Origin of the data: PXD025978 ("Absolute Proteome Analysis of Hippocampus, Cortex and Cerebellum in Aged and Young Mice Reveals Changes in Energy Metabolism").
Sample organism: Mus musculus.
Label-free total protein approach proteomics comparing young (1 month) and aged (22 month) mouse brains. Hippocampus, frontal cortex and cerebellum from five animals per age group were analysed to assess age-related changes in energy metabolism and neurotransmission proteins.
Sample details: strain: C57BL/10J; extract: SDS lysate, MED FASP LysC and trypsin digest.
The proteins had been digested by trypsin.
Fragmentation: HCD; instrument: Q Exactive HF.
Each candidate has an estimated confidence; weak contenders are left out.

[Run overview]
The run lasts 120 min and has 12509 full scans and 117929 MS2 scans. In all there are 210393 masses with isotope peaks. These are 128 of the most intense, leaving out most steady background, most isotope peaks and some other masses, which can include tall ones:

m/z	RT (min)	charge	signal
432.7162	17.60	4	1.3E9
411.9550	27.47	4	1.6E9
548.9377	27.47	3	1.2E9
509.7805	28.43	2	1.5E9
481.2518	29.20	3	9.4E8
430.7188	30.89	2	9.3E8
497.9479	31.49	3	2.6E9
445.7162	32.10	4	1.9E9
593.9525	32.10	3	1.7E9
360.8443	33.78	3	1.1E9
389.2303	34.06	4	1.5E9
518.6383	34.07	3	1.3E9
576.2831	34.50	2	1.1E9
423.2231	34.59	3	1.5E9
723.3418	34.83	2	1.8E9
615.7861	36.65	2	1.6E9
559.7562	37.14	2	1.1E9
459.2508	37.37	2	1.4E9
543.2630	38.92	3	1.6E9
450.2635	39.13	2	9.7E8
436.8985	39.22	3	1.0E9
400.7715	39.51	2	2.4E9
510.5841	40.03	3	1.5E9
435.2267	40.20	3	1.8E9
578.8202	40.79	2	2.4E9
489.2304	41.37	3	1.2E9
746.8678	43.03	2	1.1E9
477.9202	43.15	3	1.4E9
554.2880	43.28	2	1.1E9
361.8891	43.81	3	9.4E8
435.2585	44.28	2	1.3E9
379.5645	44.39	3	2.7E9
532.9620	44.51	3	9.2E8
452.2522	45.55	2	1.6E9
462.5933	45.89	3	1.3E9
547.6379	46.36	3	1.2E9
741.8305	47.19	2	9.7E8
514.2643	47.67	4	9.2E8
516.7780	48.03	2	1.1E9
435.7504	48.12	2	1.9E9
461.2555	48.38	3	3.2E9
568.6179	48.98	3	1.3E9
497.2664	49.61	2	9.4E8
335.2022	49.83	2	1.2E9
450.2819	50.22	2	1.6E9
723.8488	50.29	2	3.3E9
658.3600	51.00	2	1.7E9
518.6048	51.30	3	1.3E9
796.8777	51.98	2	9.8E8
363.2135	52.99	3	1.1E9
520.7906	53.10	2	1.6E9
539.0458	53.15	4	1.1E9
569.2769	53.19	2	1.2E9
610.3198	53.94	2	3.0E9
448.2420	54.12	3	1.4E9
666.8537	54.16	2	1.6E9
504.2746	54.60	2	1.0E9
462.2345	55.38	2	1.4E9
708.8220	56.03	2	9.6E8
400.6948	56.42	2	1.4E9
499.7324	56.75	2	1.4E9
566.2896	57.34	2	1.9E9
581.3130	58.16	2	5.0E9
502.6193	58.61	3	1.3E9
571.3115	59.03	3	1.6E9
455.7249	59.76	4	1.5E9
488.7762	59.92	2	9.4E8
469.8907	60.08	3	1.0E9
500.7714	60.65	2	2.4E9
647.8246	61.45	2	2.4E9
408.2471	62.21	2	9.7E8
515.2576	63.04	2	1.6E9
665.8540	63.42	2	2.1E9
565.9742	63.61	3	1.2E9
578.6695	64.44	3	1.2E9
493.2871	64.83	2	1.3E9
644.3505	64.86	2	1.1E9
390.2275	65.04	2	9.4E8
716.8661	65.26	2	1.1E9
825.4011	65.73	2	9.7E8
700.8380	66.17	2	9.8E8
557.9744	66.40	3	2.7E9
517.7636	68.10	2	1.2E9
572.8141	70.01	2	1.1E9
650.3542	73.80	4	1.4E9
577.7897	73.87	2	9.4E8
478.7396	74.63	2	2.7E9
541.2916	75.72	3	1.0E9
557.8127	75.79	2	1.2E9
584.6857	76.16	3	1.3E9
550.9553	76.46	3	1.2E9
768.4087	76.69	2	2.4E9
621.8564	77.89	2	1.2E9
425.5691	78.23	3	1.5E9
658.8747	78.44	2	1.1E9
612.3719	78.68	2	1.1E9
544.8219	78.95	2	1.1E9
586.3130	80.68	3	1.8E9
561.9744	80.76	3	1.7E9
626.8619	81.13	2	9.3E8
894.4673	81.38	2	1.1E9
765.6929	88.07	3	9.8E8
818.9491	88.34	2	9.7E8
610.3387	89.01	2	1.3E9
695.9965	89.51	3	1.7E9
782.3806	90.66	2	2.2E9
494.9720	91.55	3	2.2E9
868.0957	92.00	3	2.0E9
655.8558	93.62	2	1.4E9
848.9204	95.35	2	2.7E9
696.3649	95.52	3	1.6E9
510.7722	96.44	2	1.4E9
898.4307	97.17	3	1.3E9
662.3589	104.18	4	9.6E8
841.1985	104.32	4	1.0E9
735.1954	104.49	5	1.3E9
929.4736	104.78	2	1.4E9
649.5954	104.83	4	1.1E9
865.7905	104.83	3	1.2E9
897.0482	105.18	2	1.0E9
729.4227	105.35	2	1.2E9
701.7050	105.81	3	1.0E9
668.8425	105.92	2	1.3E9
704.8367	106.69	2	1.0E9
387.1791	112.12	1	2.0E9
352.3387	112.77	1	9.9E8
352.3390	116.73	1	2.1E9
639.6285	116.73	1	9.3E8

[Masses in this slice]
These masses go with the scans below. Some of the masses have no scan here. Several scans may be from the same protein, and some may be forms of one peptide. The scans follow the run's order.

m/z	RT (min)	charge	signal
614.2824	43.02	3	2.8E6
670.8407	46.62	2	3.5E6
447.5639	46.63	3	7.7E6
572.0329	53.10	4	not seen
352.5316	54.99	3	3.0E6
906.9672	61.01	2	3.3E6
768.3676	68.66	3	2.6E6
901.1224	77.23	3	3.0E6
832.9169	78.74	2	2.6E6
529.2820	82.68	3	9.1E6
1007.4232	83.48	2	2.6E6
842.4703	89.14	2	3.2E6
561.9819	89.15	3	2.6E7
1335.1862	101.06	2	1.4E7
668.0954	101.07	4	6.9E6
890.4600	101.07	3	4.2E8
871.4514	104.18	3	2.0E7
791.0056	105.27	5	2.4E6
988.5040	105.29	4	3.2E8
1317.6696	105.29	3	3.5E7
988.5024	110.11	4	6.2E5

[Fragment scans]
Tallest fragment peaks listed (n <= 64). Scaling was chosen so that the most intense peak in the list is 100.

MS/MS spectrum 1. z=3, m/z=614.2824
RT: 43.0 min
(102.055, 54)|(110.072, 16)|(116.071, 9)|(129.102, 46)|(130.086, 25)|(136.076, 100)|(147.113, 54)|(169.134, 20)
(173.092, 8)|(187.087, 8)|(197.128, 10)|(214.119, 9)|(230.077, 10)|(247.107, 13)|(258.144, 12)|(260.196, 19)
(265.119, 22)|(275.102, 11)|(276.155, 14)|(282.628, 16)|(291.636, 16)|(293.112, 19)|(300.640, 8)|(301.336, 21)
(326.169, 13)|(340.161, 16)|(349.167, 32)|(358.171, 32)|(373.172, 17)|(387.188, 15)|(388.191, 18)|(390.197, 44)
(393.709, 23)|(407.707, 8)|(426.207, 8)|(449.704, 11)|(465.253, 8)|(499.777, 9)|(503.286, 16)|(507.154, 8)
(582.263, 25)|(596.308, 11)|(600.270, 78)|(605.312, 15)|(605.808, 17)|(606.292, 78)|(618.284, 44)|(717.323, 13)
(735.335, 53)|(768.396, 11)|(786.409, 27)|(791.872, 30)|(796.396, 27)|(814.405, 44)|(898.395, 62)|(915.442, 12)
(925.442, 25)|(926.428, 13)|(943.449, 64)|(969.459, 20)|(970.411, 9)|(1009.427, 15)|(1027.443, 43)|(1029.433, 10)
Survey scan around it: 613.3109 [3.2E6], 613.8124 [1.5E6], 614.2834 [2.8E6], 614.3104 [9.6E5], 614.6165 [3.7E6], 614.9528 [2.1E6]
Annotation:
ion	m/z
y1 +K	147.113
y2 +E	276.155
y3 +N	390.197
y4 +I	503.286
y5 +C	606.292
y6 +E	735.335
y7 +Y	898.395
y7++	449.704
y8 +E	1027.443
b6	618.284
b7++ +P	358.171
b8 +V	814.405
b8++	407.707
b9 +E	943.449
y1-H2O	129.102
y1-NH3	130.086
y2-H2O	258.144
y3-NH3	373.172
y3-NH3++	187.087
y6-H2O	717.323
y8-H2O	1009.427
b4-H2O	426.207
b6-H2O	600.270
b6-H2O++	300.640
b7-H2O++	349.167
b8-H2O	796.396
b9-H2O	925.442
b9-NH3	926.428
a1	102.055
a2	173.092
a8	786.409
internal PV-CO	169.134
internal PV	197.128
internal EY-CO	265.119
internal EY-H2O	275.102
internal EY	293.112
internal PVE	326.169
imm. Y	136.076
Assignment: EASRSSPVEYECINEK, probability 99%
Protein: Copine-3 (Cpne3, Q8BT60)

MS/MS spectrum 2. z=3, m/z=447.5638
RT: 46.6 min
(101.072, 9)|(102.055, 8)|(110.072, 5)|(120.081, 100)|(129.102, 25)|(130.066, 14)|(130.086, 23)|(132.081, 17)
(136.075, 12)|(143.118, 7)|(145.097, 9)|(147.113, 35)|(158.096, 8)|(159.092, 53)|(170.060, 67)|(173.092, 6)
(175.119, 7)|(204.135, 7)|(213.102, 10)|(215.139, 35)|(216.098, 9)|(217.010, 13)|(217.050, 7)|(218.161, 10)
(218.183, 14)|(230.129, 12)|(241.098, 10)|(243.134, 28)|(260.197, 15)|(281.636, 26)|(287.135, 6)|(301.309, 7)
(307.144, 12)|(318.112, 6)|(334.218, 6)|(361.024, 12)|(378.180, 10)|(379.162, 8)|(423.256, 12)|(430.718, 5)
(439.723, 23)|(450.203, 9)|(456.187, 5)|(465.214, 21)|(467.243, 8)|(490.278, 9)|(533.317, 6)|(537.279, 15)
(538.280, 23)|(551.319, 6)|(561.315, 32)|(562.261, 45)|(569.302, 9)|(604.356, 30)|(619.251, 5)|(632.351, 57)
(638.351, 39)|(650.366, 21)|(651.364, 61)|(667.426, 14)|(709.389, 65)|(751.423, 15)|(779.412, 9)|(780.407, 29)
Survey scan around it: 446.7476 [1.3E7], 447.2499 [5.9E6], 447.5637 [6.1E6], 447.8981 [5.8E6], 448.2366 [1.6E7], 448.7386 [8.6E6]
Annotation:
ion	m/z
y1 +K	147.113
y2 +G	204.135
y3 +C	307.144
y4 +A	378.180
y5 +S	465.214
y6 +P	562.261
y6++	281.636
b4	490.278
b5 +A	561.315
b6 +A	632.351
b7 +F	779.412
y1-H2O	129.102
y1-NH3	130.086
a5	533.317
a6	604.356
a7	751.423
imm. F	120.081
imm. Y	136.075
Assignment: RYVAAAFPSACGK, probability 99%
Protein: Phosphoenolpyruvate carboxykinase [GTP], mitochondrial (Pck2, Q8BH04)

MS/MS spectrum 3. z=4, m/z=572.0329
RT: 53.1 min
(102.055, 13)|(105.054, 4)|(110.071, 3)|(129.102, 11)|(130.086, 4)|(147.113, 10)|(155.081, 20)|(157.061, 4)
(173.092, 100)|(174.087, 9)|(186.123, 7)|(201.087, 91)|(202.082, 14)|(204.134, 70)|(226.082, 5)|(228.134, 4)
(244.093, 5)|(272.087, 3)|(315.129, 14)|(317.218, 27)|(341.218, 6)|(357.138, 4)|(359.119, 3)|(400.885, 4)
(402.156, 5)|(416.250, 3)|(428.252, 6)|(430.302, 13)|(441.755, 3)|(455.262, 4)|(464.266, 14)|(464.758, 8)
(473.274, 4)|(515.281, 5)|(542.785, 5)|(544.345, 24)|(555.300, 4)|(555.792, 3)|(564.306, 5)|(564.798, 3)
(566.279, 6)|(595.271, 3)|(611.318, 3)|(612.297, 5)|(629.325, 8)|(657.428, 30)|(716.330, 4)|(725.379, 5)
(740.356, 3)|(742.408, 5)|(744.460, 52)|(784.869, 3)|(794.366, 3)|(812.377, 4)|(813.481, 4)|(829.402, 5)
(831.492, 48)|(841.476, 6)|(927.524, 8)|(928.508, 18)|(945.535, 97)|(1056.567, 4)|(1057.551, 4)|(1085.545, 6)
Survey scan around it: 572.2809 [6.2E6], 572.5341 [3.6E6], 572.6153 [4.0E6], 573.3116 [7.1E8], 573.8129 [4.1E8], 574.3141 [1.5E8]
Annotation: none
Assignment: unassigned

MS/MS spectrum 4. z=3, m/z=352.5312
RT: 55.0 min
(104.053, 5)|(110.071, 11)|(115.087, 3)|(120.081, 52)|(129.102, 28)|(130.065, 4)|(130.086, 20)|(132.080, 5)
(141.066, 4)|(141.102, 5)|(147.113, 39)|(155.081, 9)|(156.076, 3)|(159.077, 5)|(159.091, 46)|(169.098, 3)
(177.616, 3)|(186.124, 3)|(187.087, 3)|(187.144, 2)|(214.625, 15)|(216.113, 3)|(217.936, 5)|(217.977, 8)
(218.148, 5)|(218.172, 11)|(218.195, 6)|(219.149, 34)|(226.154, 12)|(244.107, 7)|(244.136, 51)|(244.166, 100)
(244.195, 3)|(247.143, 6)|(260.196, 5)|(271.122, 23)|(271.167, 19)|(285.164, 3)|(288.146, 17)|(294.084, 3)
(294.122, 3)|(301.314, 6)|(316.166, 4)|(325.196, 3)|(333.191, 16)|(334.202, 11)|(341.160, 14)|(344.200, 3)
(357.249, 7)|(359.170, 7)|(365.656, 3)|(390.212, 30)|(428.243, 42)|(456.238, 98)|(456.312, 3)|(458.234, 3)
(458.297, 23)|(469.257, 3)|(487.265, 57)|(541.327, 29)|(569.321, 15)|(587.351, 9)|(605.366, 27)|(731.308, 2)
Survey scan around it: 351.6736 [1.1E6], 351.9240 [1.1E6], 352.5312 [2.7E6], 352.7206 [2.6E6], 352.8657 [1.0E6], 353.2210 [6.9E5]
Annotation:
ion	m/z
y1 +K	147.113
y2 +W	333.191
y3 +G	390.212
y4 +P	487.265
y4++	244.136
b2 +MR	288.146
b4 +PA	456.238
b5 +L	569.321
b5++	285.164
y1-H2O	129.102
y1-NH3	130.086
y2-NH3	316.166
y4-H2O	469.257
b2-NH3	271.122
a4	428.243
a5	541.327
internal PA-CO	141.102
internal PG	155.081
internal PA	169.098
internal GW-CO	216.113
internal GW	244.107
internal RPA	325.196
internal PGW	341.160
imm. M	104.053
imm. W	159.091
Assignment: MRPALPGWK, probability 99%
Protein: Phosphoenolpyruvate carboxykinase [GTP], mitochondrial (Pck2, Q8BH04)

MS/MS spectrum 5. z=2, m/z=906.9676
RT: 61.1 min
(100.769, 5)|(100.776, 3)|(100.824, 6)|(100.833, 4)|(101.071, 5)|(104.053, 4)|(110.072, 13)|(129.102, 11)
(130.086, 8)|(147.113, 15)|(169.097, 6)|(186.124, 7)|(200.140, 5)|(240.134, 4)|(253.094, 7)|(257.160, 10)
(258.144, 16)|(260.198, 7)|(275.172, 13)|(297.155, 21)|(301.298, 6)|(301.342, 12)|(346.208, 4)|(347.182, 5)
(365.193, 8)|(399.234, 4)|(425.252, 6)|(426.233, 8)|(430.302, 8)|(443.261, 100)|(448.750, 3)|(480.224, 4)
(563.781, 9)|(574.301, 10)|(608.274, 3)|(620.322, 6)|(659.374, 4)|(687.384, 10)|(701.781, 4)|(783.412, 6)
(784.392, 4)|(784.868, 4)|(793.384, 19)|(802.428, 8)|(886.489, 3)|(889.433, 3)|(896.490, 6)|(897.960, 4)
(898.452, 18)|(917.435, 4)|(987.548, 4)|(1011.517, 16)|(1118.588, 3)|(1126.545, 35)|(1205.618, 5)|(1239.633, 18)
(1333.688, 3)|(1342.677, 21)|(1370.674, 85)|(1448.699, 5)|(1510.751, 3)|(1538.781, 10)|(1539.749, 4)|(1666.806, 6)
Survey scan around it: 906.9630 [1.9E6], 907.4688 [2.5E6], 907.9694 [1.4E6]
Annotation:
ion	m/z
y1 +K	147.113
y2 +Q	275.172
y3 +A	346.208
y4 +P	443.261
y5 +M	574.301
y6 +L	687.384
y8 +DD	917.435
b3 +RLE	399.234
b7	783.412
b8 +I	896.490
b8++	448.750
b9 +D	1011.517
b10 +D	1126.545
b10++	563.781
b11 +L	1239.633
b11++	620.322
b12 +M	1370.674
b14 +PA	1538.781
b15 +Q	1666.806
y1-H2O	129.102
y1-NH3	130.086
y2-H2O	257.160
y2-NH3	258.144
y4-H2O	425.252
y4-NH3	426.233
y7-H2O	784.392
a12	1342.677
precursor-H2O++	897.960
precursor-NH3++	898.452
internal PA	169.097
internal PAQ	297.155
imm. Q	101.071
imm. M	104.053
Assignment: RLEQGQAIDDLMPAQK, probability 99%
Protein: Creatine kinase B-type (Ckb, Q04447)

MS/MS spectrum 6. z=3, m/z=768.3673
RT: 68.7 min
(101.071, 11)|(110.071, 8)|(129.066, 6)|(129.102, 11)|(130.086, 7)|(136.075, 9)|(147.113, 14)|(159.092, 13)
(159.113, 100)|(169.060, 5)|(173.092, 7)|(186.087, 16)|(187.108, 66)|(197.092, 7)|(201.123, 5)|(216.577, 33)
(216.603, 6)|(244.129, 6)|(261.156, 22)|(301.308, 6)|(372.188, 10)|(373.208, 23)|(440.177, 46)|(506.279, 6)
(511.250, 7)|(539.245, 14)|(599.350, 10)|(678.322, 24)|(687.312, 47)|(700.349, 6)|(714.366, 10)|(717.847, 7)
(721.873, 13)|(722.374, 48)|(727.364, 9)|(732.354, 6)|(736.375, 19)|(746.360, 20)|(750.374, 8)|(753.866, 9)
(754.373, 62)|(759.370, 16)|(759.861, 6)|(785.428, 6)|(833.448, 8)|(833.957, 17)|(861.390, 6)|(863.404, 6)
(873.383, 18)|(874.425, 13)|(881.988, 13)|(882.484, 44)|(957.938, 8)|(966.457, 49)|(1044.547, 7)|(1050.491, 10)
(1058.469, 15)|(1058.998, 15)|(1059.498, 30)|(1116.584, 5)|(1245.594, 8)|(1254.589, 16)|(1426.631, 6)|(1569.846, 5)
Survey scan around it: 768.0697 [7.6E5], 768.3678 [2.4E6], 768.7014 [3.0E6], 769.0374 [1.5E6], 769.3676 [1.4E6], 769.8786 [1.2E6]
Annotation:
ion	m/z
y1 +K	147.113
y3 +PE	373.208
y6 +PCN	687.312
y7 +W	873.383
y9 +GQ	1058.469
y11 +PV	1254.589
y13 +GD	1426.631
y16++ +TGH	861.390
y18++ +PL	966.457
y20++ +GQ	1058.998
b2 +SV	187.108
b3 +G	244.129
b4 +Q	372.188
y1-H2O	129.102
y1-NH3	130.086
y18-NH3++	957.938
y20-NH3++	1050.491
b8-H2O	722.374
a2	159.113
internal GQ	186.087
imm. Q	101.071
imm. H	110.071
imm. W	159.092
y20++ isotope	1059.498
Assignment: SVGQPLTGHGDPVGQWPCNPEK, probability 99%
Protein: Phosphoenolpyruvate carboxykinase [GTP], mitochondrial (Pck2, Q8BH04)

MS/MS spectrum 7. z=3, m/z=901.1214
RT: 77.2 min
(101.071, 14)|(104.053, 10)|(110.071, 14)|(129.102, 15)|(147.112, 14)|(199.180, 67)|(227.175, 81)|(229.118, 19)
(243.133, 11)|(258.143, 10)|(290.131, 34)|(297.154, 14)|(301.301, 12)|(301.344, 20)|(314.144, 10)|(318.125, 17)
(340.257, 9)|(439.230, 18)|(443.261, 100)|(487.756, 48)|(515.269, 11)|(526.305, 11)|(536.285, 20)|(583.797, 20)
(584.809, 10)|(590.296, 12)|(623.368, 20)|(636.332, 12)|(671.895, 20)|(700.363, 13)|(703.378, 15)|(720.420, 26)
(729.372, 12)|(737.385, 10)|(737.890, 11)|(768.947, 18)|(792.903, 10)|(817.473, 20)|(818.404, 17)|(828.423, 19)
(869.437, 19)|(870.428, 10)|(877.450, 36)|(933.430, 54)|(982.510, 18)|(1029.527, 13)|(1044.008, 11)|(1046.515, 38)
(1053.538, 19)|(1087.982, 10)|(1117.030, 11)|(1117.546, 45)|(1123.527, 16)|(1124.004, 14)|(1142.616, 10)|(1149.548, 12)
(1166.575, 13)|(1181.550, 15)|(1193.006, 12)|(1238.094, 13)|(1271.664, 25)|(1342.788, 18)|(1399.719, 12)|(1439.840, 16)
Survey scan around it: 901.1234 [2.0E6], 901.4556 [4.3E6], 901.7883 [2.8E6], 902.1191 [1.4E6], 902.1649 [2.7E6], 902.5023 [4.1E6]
Annotation:
ion	m/z
y1 +K	147.112
y4 +PAQ	443.261
y5 +M[Oxidation]	590.296
y6 +L	703.378
y7 +D	818.404
y8 +D	933.430
y9 +I	1046.515
y10 +A	1117.546
y19++	1117.030
y20++ +E	1181.550
y21++ +I	1238.094
b2 +LL	227.175
b3 +I	340.257
b8	1029.527
b8++	515.269
b9 +L	1142.616
b10 +E	1271.664
b10++	636.332
b11 +Q	1399.719
b11++	700.363
b13++ +GQ	792.903
b14++ +A	828.423
y1-H2O	129.102
y2-NH3	258.143
y8-CH4SO	869.437
y9-CH4SO	982.510
y20-CH4SO++	1149.548
a2	199.180
internal ID	229.118
internal IE	243.133
internal PAQ	297.154
internal QGQ	314.144
imm. Q	101.071
imm. M	104.053
Assignment: LLIEM[Oxidation]EQRLEQGQAIDDLM[Oxidation]PAQK, probability 99%
Protein: Creatine kinase B-type (Ckb, Q04447)

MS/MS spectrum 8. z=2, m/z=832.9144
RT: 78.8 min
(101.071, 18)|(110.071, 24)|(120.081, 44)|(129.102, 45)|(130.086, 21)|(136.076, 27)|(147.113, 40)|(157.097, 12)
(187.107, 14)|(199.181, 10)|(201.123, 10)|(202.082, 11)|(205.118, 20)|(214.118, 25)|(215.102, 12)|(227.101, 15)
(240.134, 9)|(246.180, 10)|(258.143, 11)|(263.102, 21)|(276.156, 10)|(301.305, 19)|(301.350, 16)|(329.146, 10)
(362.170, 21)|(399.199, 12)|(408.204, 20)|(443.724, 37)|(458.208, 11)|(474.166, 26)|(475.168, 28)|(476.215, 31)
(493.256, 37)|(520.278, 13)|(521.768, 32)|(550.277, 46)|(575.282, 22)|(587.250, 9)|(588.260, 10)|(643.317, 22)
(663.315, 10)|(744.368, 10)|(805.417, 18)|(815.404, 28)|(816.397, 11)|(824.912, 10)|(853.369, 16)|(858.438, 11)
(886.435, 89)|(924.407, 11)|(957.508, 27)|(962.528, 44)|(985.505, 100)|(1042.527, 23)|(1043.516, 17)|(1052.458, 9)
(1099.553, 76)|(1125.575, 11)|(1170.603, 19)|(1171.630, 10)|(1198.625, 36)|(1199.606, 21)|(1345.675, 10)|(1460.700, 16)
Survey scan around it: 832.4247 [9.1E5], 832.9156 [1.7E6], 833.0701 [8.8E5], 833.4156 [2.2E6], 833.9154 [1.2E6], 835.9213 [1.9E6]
Annotation:
ion	m/z
y2 +VS	205.118
b7	643.317
b8 +T	744.368
b9 +A	815.404
b9++	408.204
b10 +A	886.435
b10++	443.724
b11 +V	985.505
b11++	493.256
b12 +G	1042.527
b12++	521.768
b13 +G	1099.553
b13++	550.277
b14 +V	1198.625
b15 +F	1345.675
b16 +D	1460.700
y2-H2O	187.107
b9-H2O++	399.199
a10	858.438
a11	957.508
internal GV-CO	129.102
internal GV	157.097
internal GGV	214.118
internal VD	215.102
internal FD	263.102
internal GGVD	329.146
internal VFD	362.170
imm. F	120.081
Assignment: RGTGGVDTAAVGGVFDVS, probability 99%
Protein: Creatine kinase B-type (Ckb, Q04447)

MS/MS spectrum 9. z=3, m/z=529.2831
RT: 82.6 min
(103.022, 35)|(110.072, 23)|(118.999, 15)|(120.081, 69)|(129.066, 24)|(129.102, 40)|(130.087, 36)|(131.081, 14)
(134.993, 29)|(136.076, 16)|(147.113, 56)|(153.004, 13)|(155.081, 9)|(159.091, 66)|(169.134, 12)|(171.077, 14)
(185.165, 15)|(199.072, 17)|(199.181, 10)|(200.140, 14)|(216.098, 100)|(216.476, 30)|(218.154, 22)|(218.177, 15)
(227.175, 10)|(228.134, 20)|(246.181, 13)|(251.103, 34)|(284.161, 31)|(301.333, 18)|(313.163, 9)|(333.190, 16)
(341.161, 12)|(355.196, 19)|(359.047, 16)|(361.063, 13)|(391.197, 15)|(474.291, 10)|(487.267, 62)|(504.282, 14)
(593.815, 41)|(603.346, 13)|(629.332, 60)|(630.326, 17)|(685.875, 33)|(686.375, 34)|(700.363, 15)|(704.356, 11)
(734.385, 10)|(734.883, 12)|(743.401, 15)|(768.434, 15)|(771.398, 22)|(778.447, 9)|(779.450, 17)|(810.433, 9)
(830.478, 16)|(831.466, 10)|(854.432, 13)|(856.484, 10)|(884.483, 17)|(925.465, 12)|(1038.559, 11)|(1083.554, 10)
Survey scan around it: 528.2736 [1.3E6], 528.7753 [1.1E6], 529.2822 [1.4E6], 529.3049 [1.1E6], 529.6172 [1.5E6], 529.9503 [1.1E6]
Against scan 4, this peptide measures about 530.26 Da heavier. Shared peaks include that scan's y1, y2 and y4.
Annotation:
ion	m/z
y1 +K	147.113
y2 +W	333.190
y4 +PG	487.267
y7 +PAL	768.434
y10++ +MMR	593.815
y11++ +A	629.332
y12++ +L	685.875
b2 +TN	216.098
y1-H2O	129.102
y1-NH3	130.087
y9-NH3	1038.559
y13-NH3++	734.385
b2-NH3	199.072
internal PGW	341.161
imm. W	159.091
y12++ isotope	686.375
y13-NH3++ isotope	734.883
Assignment: TNLAMMRPALPGWK, probability 99%
Protein: Phosphoenolpyruvate carboxykinase [GTP], mitochondrial (Pck2, Q8BH04)

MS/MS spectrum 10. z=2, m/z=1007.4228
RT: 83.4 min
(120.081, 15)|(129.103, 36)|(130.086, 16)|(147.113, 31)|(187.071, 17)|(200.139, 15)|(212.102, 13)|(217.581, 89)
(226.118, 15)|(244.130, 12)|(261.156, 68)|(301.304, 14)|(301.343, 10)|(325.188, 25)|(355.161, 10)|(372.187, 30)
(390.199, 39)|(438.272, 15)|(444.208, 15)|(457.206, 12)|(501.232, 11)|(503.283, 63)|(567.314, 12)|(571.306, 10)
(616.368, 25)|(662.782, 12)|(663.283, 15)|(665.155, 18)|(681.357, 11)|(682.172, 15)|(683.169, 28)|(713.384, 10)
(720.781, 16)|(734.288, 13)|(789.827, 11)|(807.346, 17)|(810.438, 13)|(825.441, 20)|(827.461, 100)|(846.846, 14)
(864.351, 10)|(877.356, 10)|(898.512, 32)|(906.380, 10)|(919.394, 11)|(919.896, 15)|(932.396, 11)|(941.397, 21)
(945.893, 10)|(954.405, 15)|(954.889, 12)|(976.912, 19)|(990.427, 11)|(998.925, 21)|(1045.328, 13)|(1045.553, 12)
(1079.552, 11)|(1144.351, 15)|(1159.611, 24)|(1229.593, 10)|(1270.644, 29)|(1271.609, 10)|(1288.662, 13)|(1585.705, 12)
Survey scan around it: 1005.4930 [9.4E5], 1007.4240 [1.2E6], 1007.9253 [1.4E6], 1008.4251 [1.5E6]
Annotation:
ion	m/z
y1 +K	147.113
b2 +KD	244.130
b4 +AE	444.208
b9	941.397
y1-H2O	129.103
y1-NH3	130.086
y16-NH3++	877.356
b2-H2O	226.118
precursor-NH3++	998.925
imm. F	120.081
Assignment: KDAECSHGLCCNNCNFKK, probability 60%
Protein: Cellular disintegrin-related protein (U06147, Q60620), if the peptide is right

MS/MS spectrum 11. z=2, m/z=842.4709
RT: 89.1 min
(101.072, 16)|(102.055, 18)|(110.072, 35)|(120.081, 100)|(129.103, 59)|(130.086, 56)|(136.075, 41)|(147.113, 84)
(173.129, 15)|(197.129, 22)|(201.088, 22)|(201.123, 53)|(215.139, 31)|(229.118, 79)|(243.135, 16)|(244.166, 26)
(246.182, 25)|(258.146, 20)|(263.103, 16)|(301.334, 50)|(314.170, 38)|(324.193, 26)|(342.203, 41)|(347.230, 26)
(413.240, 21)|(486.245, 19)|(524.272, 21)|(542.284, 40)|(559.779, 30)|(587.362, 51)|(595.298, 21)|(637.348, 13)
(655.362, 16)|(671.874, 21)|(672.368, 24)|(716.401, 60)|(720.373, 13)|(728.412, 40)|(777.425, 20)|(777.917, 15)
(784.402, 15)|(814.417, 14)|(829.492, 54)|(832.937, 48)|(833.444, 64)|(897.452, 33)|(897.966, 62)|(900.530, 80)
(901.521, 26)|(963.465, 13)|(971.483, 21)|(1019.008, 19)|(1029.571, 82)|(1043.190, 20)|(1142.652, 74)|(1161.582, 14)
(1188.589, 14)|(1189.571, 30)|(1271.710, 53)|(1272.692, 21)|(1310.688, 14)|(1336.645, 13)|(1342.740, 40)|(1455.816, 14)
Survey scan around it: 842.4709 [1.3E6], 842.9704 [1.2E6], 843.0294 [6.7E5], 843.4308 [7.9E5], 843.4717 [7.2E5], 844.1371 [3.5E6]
Annotation:
ion	m/z
y1 +K	147.113
y5	587.362
y6 +E	716.401
y7 +L	829.492
y8 +A	900.530
y9 +E	1029.571
y10 +L	1142.652
y11 +E	1271.710
y12 +A	1342.740
y12++	671.874
y13 +L	1455.816
y13++	728.412
b2 +EV	229.118
b3 +L	342.203
b4 +A	413.240
b5 +E	542.284
b6 +L	655.362
b7 +E	784.402
b12	1310.688
y1-H2O	129.103
y1-NH3	130.086
y2-NH3	258.146
b3-H2O	324.193
b5-H2O	524.272
b6-H2O	637.348
a1	102.055
a2	201.123
internal AE	201.088
internal EL-CO	215.139
internal EL	243.135
internal LAE	314.170
imm. Q	101.072
Assignment: EVLAELEALEGRVQK, probability 99%
Protein: Phosphoenolpyruvate carboxykinase [GTP], mitochondrial (Pck2, Q8BH04)

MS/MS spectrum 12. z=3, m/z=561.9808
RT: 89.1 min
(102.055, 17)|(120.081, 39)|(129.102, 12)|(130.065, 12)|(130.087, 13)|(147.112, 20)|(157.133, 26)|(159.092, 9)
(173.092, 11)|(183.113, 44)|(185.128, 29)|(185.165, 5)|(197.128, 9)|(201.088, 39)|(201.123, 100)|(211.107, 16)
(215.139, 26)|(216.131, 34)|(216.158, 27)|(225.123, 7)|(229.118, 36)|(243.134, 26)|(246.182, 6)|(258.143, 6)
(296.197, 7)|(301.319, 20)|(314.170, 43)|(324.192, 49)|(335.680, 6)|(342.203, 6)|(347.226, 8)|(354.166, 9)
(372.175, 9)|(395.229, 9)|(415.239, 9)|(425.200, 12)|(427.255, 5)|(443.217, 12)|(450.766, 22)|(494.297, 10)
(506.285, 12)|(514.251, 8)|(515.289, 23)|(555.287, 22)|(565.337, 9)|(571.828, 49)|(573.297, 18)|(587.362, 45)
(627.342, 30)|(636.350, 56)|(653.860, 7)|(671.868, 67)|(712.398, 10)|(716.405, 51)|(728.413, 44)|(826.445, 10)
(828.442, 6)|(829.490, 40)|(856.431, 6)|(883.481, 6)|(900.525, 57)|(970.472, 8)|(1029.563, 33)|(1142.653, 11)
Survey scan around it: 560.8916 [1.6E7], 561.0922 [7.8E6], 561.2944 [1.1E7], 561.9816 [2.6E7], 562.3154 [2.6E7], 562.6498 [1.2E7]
The same neutral mass as scan 11, in a different charge state and at about the same time. Recurring here: scan 11's y5, y6, y7, y8, y9, y10, y12++ and y13++.
Annotation:
ion	m/z
y1 +K	147.112
y5	587.362
y6 +E	716.405
y7 +L	829.490
y8 +A	900.525
y8++	450.766
y9 +E	1029.563
y9++	515.289
y10 +L	1142.653
y10++	571.828
y11++ +E	636.350
y12++ +A	671.868
y13++ +L	728.413
b2 +EV	229.118
b3 +L	342.203
y1-H2O	129.102
y1-NH3	130.087
y2-NH3	258.143
y9-H2O++	506.285
y11-H2O++	627.342
b2-H2O	211.107
b3-H2O	324.192
b4-H2O	395.229
a1	102.055
a2	201.123
internal LA-CO	157.133
internal AE-CO	173.092
internal LA	185.128
internal AE	201.088
internal EL-CO	215.139
internal EL-H2O	225.123
internal EL	243.134
internal LAE	314.170
internal ELE-H2O	354.166
internal ELE	372.175
internal LAEL	427.255
Assignment: EVLAELEALEGRVQK, probability 99%
Protein: Phosphoenolpyruvate carboxykinase [GTP], mitochondrial (Pck2, Q8BH04)

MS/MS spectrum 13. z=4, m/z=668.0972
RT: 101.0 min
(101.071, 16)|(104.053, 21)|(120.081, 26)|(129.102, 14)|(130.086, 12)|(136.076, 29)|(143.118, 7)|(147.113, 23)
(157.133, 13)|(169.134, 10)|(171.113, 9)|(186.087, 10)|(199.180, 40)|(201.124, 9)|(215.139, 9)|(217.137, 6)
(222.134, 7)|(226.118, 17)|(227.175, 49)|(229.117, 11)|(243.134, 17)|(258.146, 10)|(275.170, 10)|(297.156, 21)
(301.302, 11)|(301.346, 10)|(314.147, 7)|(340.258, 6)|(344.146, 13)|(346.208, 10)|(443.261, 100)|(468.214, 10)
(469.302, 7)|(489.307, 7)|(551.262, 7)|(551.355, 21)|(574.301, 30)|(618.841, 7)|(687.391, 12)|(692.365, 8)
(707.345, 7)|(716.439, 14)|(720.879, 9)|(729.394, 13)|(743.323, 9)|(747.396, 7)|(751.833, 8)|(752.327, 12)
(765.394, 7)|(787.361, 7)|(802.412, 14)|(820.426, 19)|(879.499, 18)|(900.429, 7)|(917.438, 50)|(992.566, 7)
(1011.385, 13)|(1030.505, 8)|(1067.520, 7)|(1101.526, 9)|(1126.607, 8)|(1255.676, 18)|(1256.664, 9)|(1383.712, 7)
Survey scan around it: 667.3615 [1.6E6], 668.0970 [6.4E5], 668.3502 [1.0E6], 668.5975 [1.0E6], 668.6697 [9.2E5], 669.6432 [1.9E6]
Relative to scan 7, this peptide measures about 31.98 Da lighter. Shared peaks include that scan's b2, b3, y1 and y4.
Annotation:
ion	m/z
y1 +K	147.113
y2 +Q	275.170
y3 +A	346.208
y4 +P	443.261
y4++	222.134
y5 +M	574.301
y6 +L	687.391
y7 +D	802.412
y8 +D	917.438
b2 +LL	227.175
b3 +I	340.258
b4 +E	469.302
b10	1255.676
b11++ +Q	692.365
b12++ +G	720.879
b14++ +QA	820.426
y1-H2O	129.102
y1-NH3	130.086
y2-NH3	258.146
a2	199.180
internal QG	186.087
internal ID-CO	201.124
internal IE-CO	215.139
internal ID	229.117
internal IE	243.134
internal PAQ	297.156
internal QGQ	314.147
internal IDD	344.146
imm. Q	101.071
imm. M	104.053
Assignment: LLIEMEQRLEQGQAIDDLMPAQK, probability 99%
Protein: Creatine kinase B-type (Ckb, Q04447)

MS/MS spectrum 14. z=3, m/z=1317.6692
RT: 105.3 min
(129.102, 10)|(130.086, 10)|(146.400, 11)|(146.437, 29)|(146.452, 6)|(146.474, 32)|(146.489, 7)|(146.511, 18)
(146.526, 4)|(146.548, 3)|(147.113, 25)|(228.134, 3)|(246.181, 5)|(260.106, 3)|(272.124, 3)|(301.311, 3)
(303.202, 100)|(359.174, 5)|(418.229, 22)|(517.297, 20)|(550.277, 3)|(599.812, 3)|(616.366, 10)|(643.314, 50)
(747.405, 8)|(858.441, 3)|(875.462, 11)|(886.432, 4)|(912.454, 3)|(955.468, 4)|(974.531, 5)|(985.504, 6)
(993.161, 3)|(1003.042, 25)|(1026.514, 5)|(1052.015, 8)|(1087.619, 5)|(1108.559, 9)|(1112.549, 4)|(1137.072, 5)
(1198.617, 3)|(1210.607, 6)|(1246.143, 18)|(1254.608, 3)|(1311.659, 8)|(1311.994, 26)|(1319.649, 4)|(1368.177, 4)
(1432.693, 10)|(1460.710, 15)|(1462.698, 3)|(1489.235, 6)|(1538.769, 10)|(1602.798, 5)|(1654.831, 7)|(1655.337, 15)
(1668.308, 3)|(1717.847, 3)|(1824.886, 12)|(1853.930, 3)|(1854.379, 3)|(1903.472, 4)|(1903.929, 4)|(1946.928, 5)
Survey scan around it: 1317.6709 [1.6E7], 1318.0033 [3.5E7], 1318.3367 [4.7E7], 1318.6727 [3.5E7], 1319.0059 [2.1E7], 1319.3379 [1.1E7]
Against scan 8, the neutral mass is about 2286.17 Da heavier. Recurring here: that scan's b7, b10, b11, b13++, b14 and b16.
Annotation:
ion	m/z
y1 +K	147.113
y2 +V	246.181
y3 +G	303.202
y4 +D	418.229
y5 +V	517.297
y6 +V	616.366
y7 +M	747.405
y8 +Q	875.462
y9 +V	974.531
y10 +L	1087.619
y18++	1003.042
y23++	1246.143
y32++	1654.831
b7	643.314
b10 +TAA	886.432
b11 +V	985.504
b13++ +GG	550.277
b14 +V	1198.617
b14++	599.812
b16 +FD	1460.710
b21	1946.928
b22++ +R	1052.015
b23++ +L	1108.559
b24++ +G	1137.072
b25++ +F	1210.607
b28++ +SEV	1368.177
b29++ +E	1432.693
b30++ +L	1489.235
b31++ +V	1538.769
b32++ +Q	1602.798
b33++ +M	1668.308
b34++ +V	1717.847
b36++ +VD	1824.886
y1-H2O	129.102
y1-NH3	130.086
y8-NH3	858.441
precursor-H2O+++	1311.659
precursor-NH3+++	1311.994
internal VQ	228.134
internal QM	260.106
internal GVD	272.124
internal VQM	359.174
y32++ isotope	1655.337
Assignment: RGTGGVDTAAVGGVFDVSNADRLGFSEVELVQMVVDGVK, probability 99%
Protein: Creatine kinase B-type (Ckb, Q04447)

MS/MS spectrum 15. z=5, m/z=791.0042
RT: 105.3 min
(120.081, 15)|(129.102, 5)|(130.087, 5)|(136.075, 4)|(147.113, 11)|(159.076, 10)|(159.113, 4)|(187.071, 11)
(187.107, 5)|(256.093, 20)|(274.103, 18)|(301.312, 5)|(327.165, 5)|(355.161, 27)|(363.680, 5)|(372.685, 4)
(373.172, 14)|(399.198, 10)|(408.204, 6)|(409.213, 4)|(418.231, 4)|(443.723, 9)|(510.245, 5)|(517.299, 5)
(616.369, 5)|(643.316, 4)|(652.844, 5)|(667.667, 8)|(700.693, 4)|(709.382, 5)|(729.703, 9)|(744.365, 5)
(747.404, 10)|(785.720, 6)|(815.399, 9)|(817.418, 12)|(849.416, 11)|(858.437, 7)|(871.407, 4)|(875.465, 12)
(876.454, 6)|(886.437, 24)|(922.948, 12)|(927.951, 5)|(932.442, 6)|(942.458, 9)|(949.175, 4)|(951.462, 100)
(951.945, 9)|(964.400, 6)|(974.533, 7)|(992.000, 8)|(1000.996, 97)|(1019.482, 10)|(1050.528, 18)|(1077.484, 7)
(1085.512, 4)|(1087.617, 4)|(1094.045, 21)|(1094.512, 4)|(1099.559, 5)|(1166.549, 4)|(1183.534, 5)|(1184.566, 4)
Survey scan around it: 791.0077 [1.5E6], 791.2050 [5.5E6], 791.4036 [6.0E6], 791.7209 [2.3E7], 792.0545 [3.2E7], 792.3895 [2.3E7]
Same neutral mass as scan 14, in a different charge state and at about the same time. Shared peaks include scan 14's y1, y4, y5, y6, y7, y8, y9 and y10.
Annotation:
ion	m/z
y1 +K	147.113
y4 +DGV	418.231
y5 +V	517.299
y6 +V	616.369
y7 +M	747.404
y8 +Q	875.465
y9 +V	974.533
y10 +L	1087.617
b7	643.316
b8 +T	744.365
b8++	372.685
b9 +A	815.399
b9++	408.204
b10 +A	886.437
b10++	443.723
b13 +VGG	1099.559
y1-H2O	129.102
y1-NH3	130.087
y8-NH3	858.437
b8-H2O++	363.680
b9-H2O++	399.198
imm. F	120.081
Assignment: RGTGGVDTAAVGGVFDVSNADRLGFSEVELVQMVVDGVK, probability 90%
Protein: Creatine kinase B-type (Ckb, Q04447)
Probable second peptide in the scan: DASVVGFFRDLFSDGHSEFLK [z=3] - b2 187.071, b3 274.103, b4 373.172, y7 817.418, y8 932.442, y9 1019.482, y10 1166.549

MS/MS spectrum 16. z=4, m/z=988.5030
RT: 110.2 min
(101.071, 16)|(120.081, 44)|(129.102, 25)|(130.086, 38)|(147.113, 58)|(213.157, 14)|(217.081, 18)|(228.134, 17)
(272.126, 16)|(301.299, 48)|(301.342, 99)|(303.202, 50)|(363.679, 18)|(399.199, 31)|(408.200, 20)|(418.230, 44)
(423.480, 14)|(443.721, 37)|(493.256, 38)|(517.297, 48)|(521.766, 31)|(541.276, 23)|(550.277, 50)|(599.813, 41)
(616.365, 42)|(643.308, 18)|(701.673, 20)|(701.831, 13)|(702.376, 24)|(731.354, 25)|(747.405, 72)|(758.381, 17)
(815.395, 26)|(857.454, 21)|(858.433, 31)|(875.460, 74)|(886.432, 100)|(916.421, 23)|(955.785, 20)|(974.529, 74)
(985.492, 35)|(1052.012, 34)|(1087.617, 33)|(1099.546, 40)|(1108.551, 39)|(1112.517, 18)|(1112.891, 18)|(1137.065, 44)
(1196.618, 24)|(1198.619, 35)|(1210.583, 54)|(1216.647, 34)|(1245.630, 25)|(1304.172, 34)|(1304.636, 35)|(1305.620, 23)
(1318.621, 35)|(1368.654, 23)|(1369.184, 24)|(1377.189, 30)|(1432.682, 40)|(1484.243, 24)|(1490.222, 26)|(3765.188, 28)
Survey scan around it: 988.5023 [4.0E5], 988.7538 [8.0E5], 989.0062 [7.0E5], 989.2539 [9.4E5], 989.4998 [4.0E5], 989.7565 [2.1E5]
The same neutral mass as scan 15, in a different charge state, but 5 min later. Recurring here: that scan's y1, y4, y5, y6, y7, y8, y9 and y10.
Annotation:
ion	m/z
y1 +K	147.113
y3 +GV	303.202
y4 +D	418.230
y5 +V	517.297
y6 +V	616.365
y7 +M	747.405
y8 +Q	875.460
y9 +V	974.529
y10 +L	1087.617
y11 +E	1216.647
y22++	1196.618
y25++ +FDV	1377.189
b7	643.308
b9 +TA	815.395
b9++	408.200
b10 +A	886.432
b10++	443.721
b11 +V	985.492
b11++	493.256
b12++ +G	521.766
b13 +G	1099.546
b13++	550.277
b14 +V	1198.619
b14++	599.813
b22++	1052.012
b22+++	701.673
b23++ +L	1108.551
b24++ +G	1137.065
b24+++	758.381
b25++ +F	1210.583
b27++ +SE	1318.621
b29++ +VE	1432.682
y1-H2O	129.102
y1-NH3	130.086
y8-H2O	857.454
y8-NH3	858.433
y25-NH3++	1368.654
b8-H2O++	363.679
b9-H2O++	399.199
b13-H2O++	541.276
internal LV	213.157
internal DT	217.081
internal VQ	228.134
internal GVD	272.126
imm. Q	101.071
imm. F	120.081
Assignment: RGTGGVDTAAVGGVFDVSNADRLGFSEVELVQMVVDGVK, probability 98%
Protein: Creatine kinase B-type (Ckb, Q04447)

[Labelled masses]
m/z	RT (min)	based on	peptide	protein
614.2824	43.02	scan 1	EASRSSPVEYECINEK	Cpne3
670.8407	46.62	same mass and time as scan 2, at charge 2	RYVAAAFPSACGK	Pck2
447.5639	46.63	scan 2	RYVAAAFPSACGK	Pck2
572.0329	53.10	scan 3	unknown	-
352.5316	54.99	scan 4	MRPALPGWK	Pck2
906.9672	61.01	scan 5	RLEQGQAIDDLMPAQK	Ckb
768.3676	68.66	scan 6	SVGQPLTGHGDPVGQWPCNPEK	Pck2
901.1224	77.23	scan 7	LLIEM[Oxidation]EQRLEQGQAIDDLM[Oxidation]PAQK	Ckb
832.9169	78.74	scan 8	RGTGGVDTAAVGGVFDVS	Ckb
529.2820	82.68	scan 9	TNLAMMRPALPGWK	Pck2
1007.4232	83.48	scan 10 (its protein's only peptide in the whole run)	KDAECSHGLCCNNCNFKK (uncertain)	Cellular disintegrin-related protein (Q60620), if the peptide is right (rests on one peptide)
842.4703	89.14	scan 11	EVLAELEALEGRVQK	Pck2
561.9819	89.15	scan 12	EVLAELEALEGRVQK	Pck2
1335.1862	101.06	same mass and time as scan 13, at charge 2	LLIEMEQRLEQGQAIDDLMPAQK	Ckb
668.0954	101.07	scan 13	LLIEMEQRLEQGQAIDDLMPAQK	Ckb
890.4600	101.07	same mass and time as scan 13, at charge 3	LLIEMEQRLEQGQAIDDLMPAQK	Ckb
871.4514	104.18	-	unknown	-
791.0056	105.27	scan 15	RGTGGVDTAAVGGVFDVSNADRLGFSEVELVQMVVDGVK	Ckb
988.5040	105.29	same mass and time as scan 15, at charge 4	RGTGGVDTAAVGGVFDVSNADRLGFSEVELVQMVVDGVK	Ckb
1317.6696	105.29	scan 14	RGTGGVDTAAVGGVFDVSNADRLGFSEVELVQMVVDGVK	Ckb
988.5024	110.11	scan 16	RGTGGVDTAAVGGVFDVSNADRLGFSEVELVQMVVDGVK	Ckb

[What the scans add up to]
- Scans 2, 4, 6, 9, 11 and 12: 5 peptides of Phosphoenolpyruvate carboxykinase [GTP], mitochondrial (Pck2, Q8BH04). These scans cover residues 213-234, 296-322 and 625-639 of its 640 residues.
- Scans 5, 7, 8, 13, 14, 15 and 16: 4 peptides of Creatine kinase B-type (Ckb, Q04447). These scans cover residues 320-381 of its 381 residues.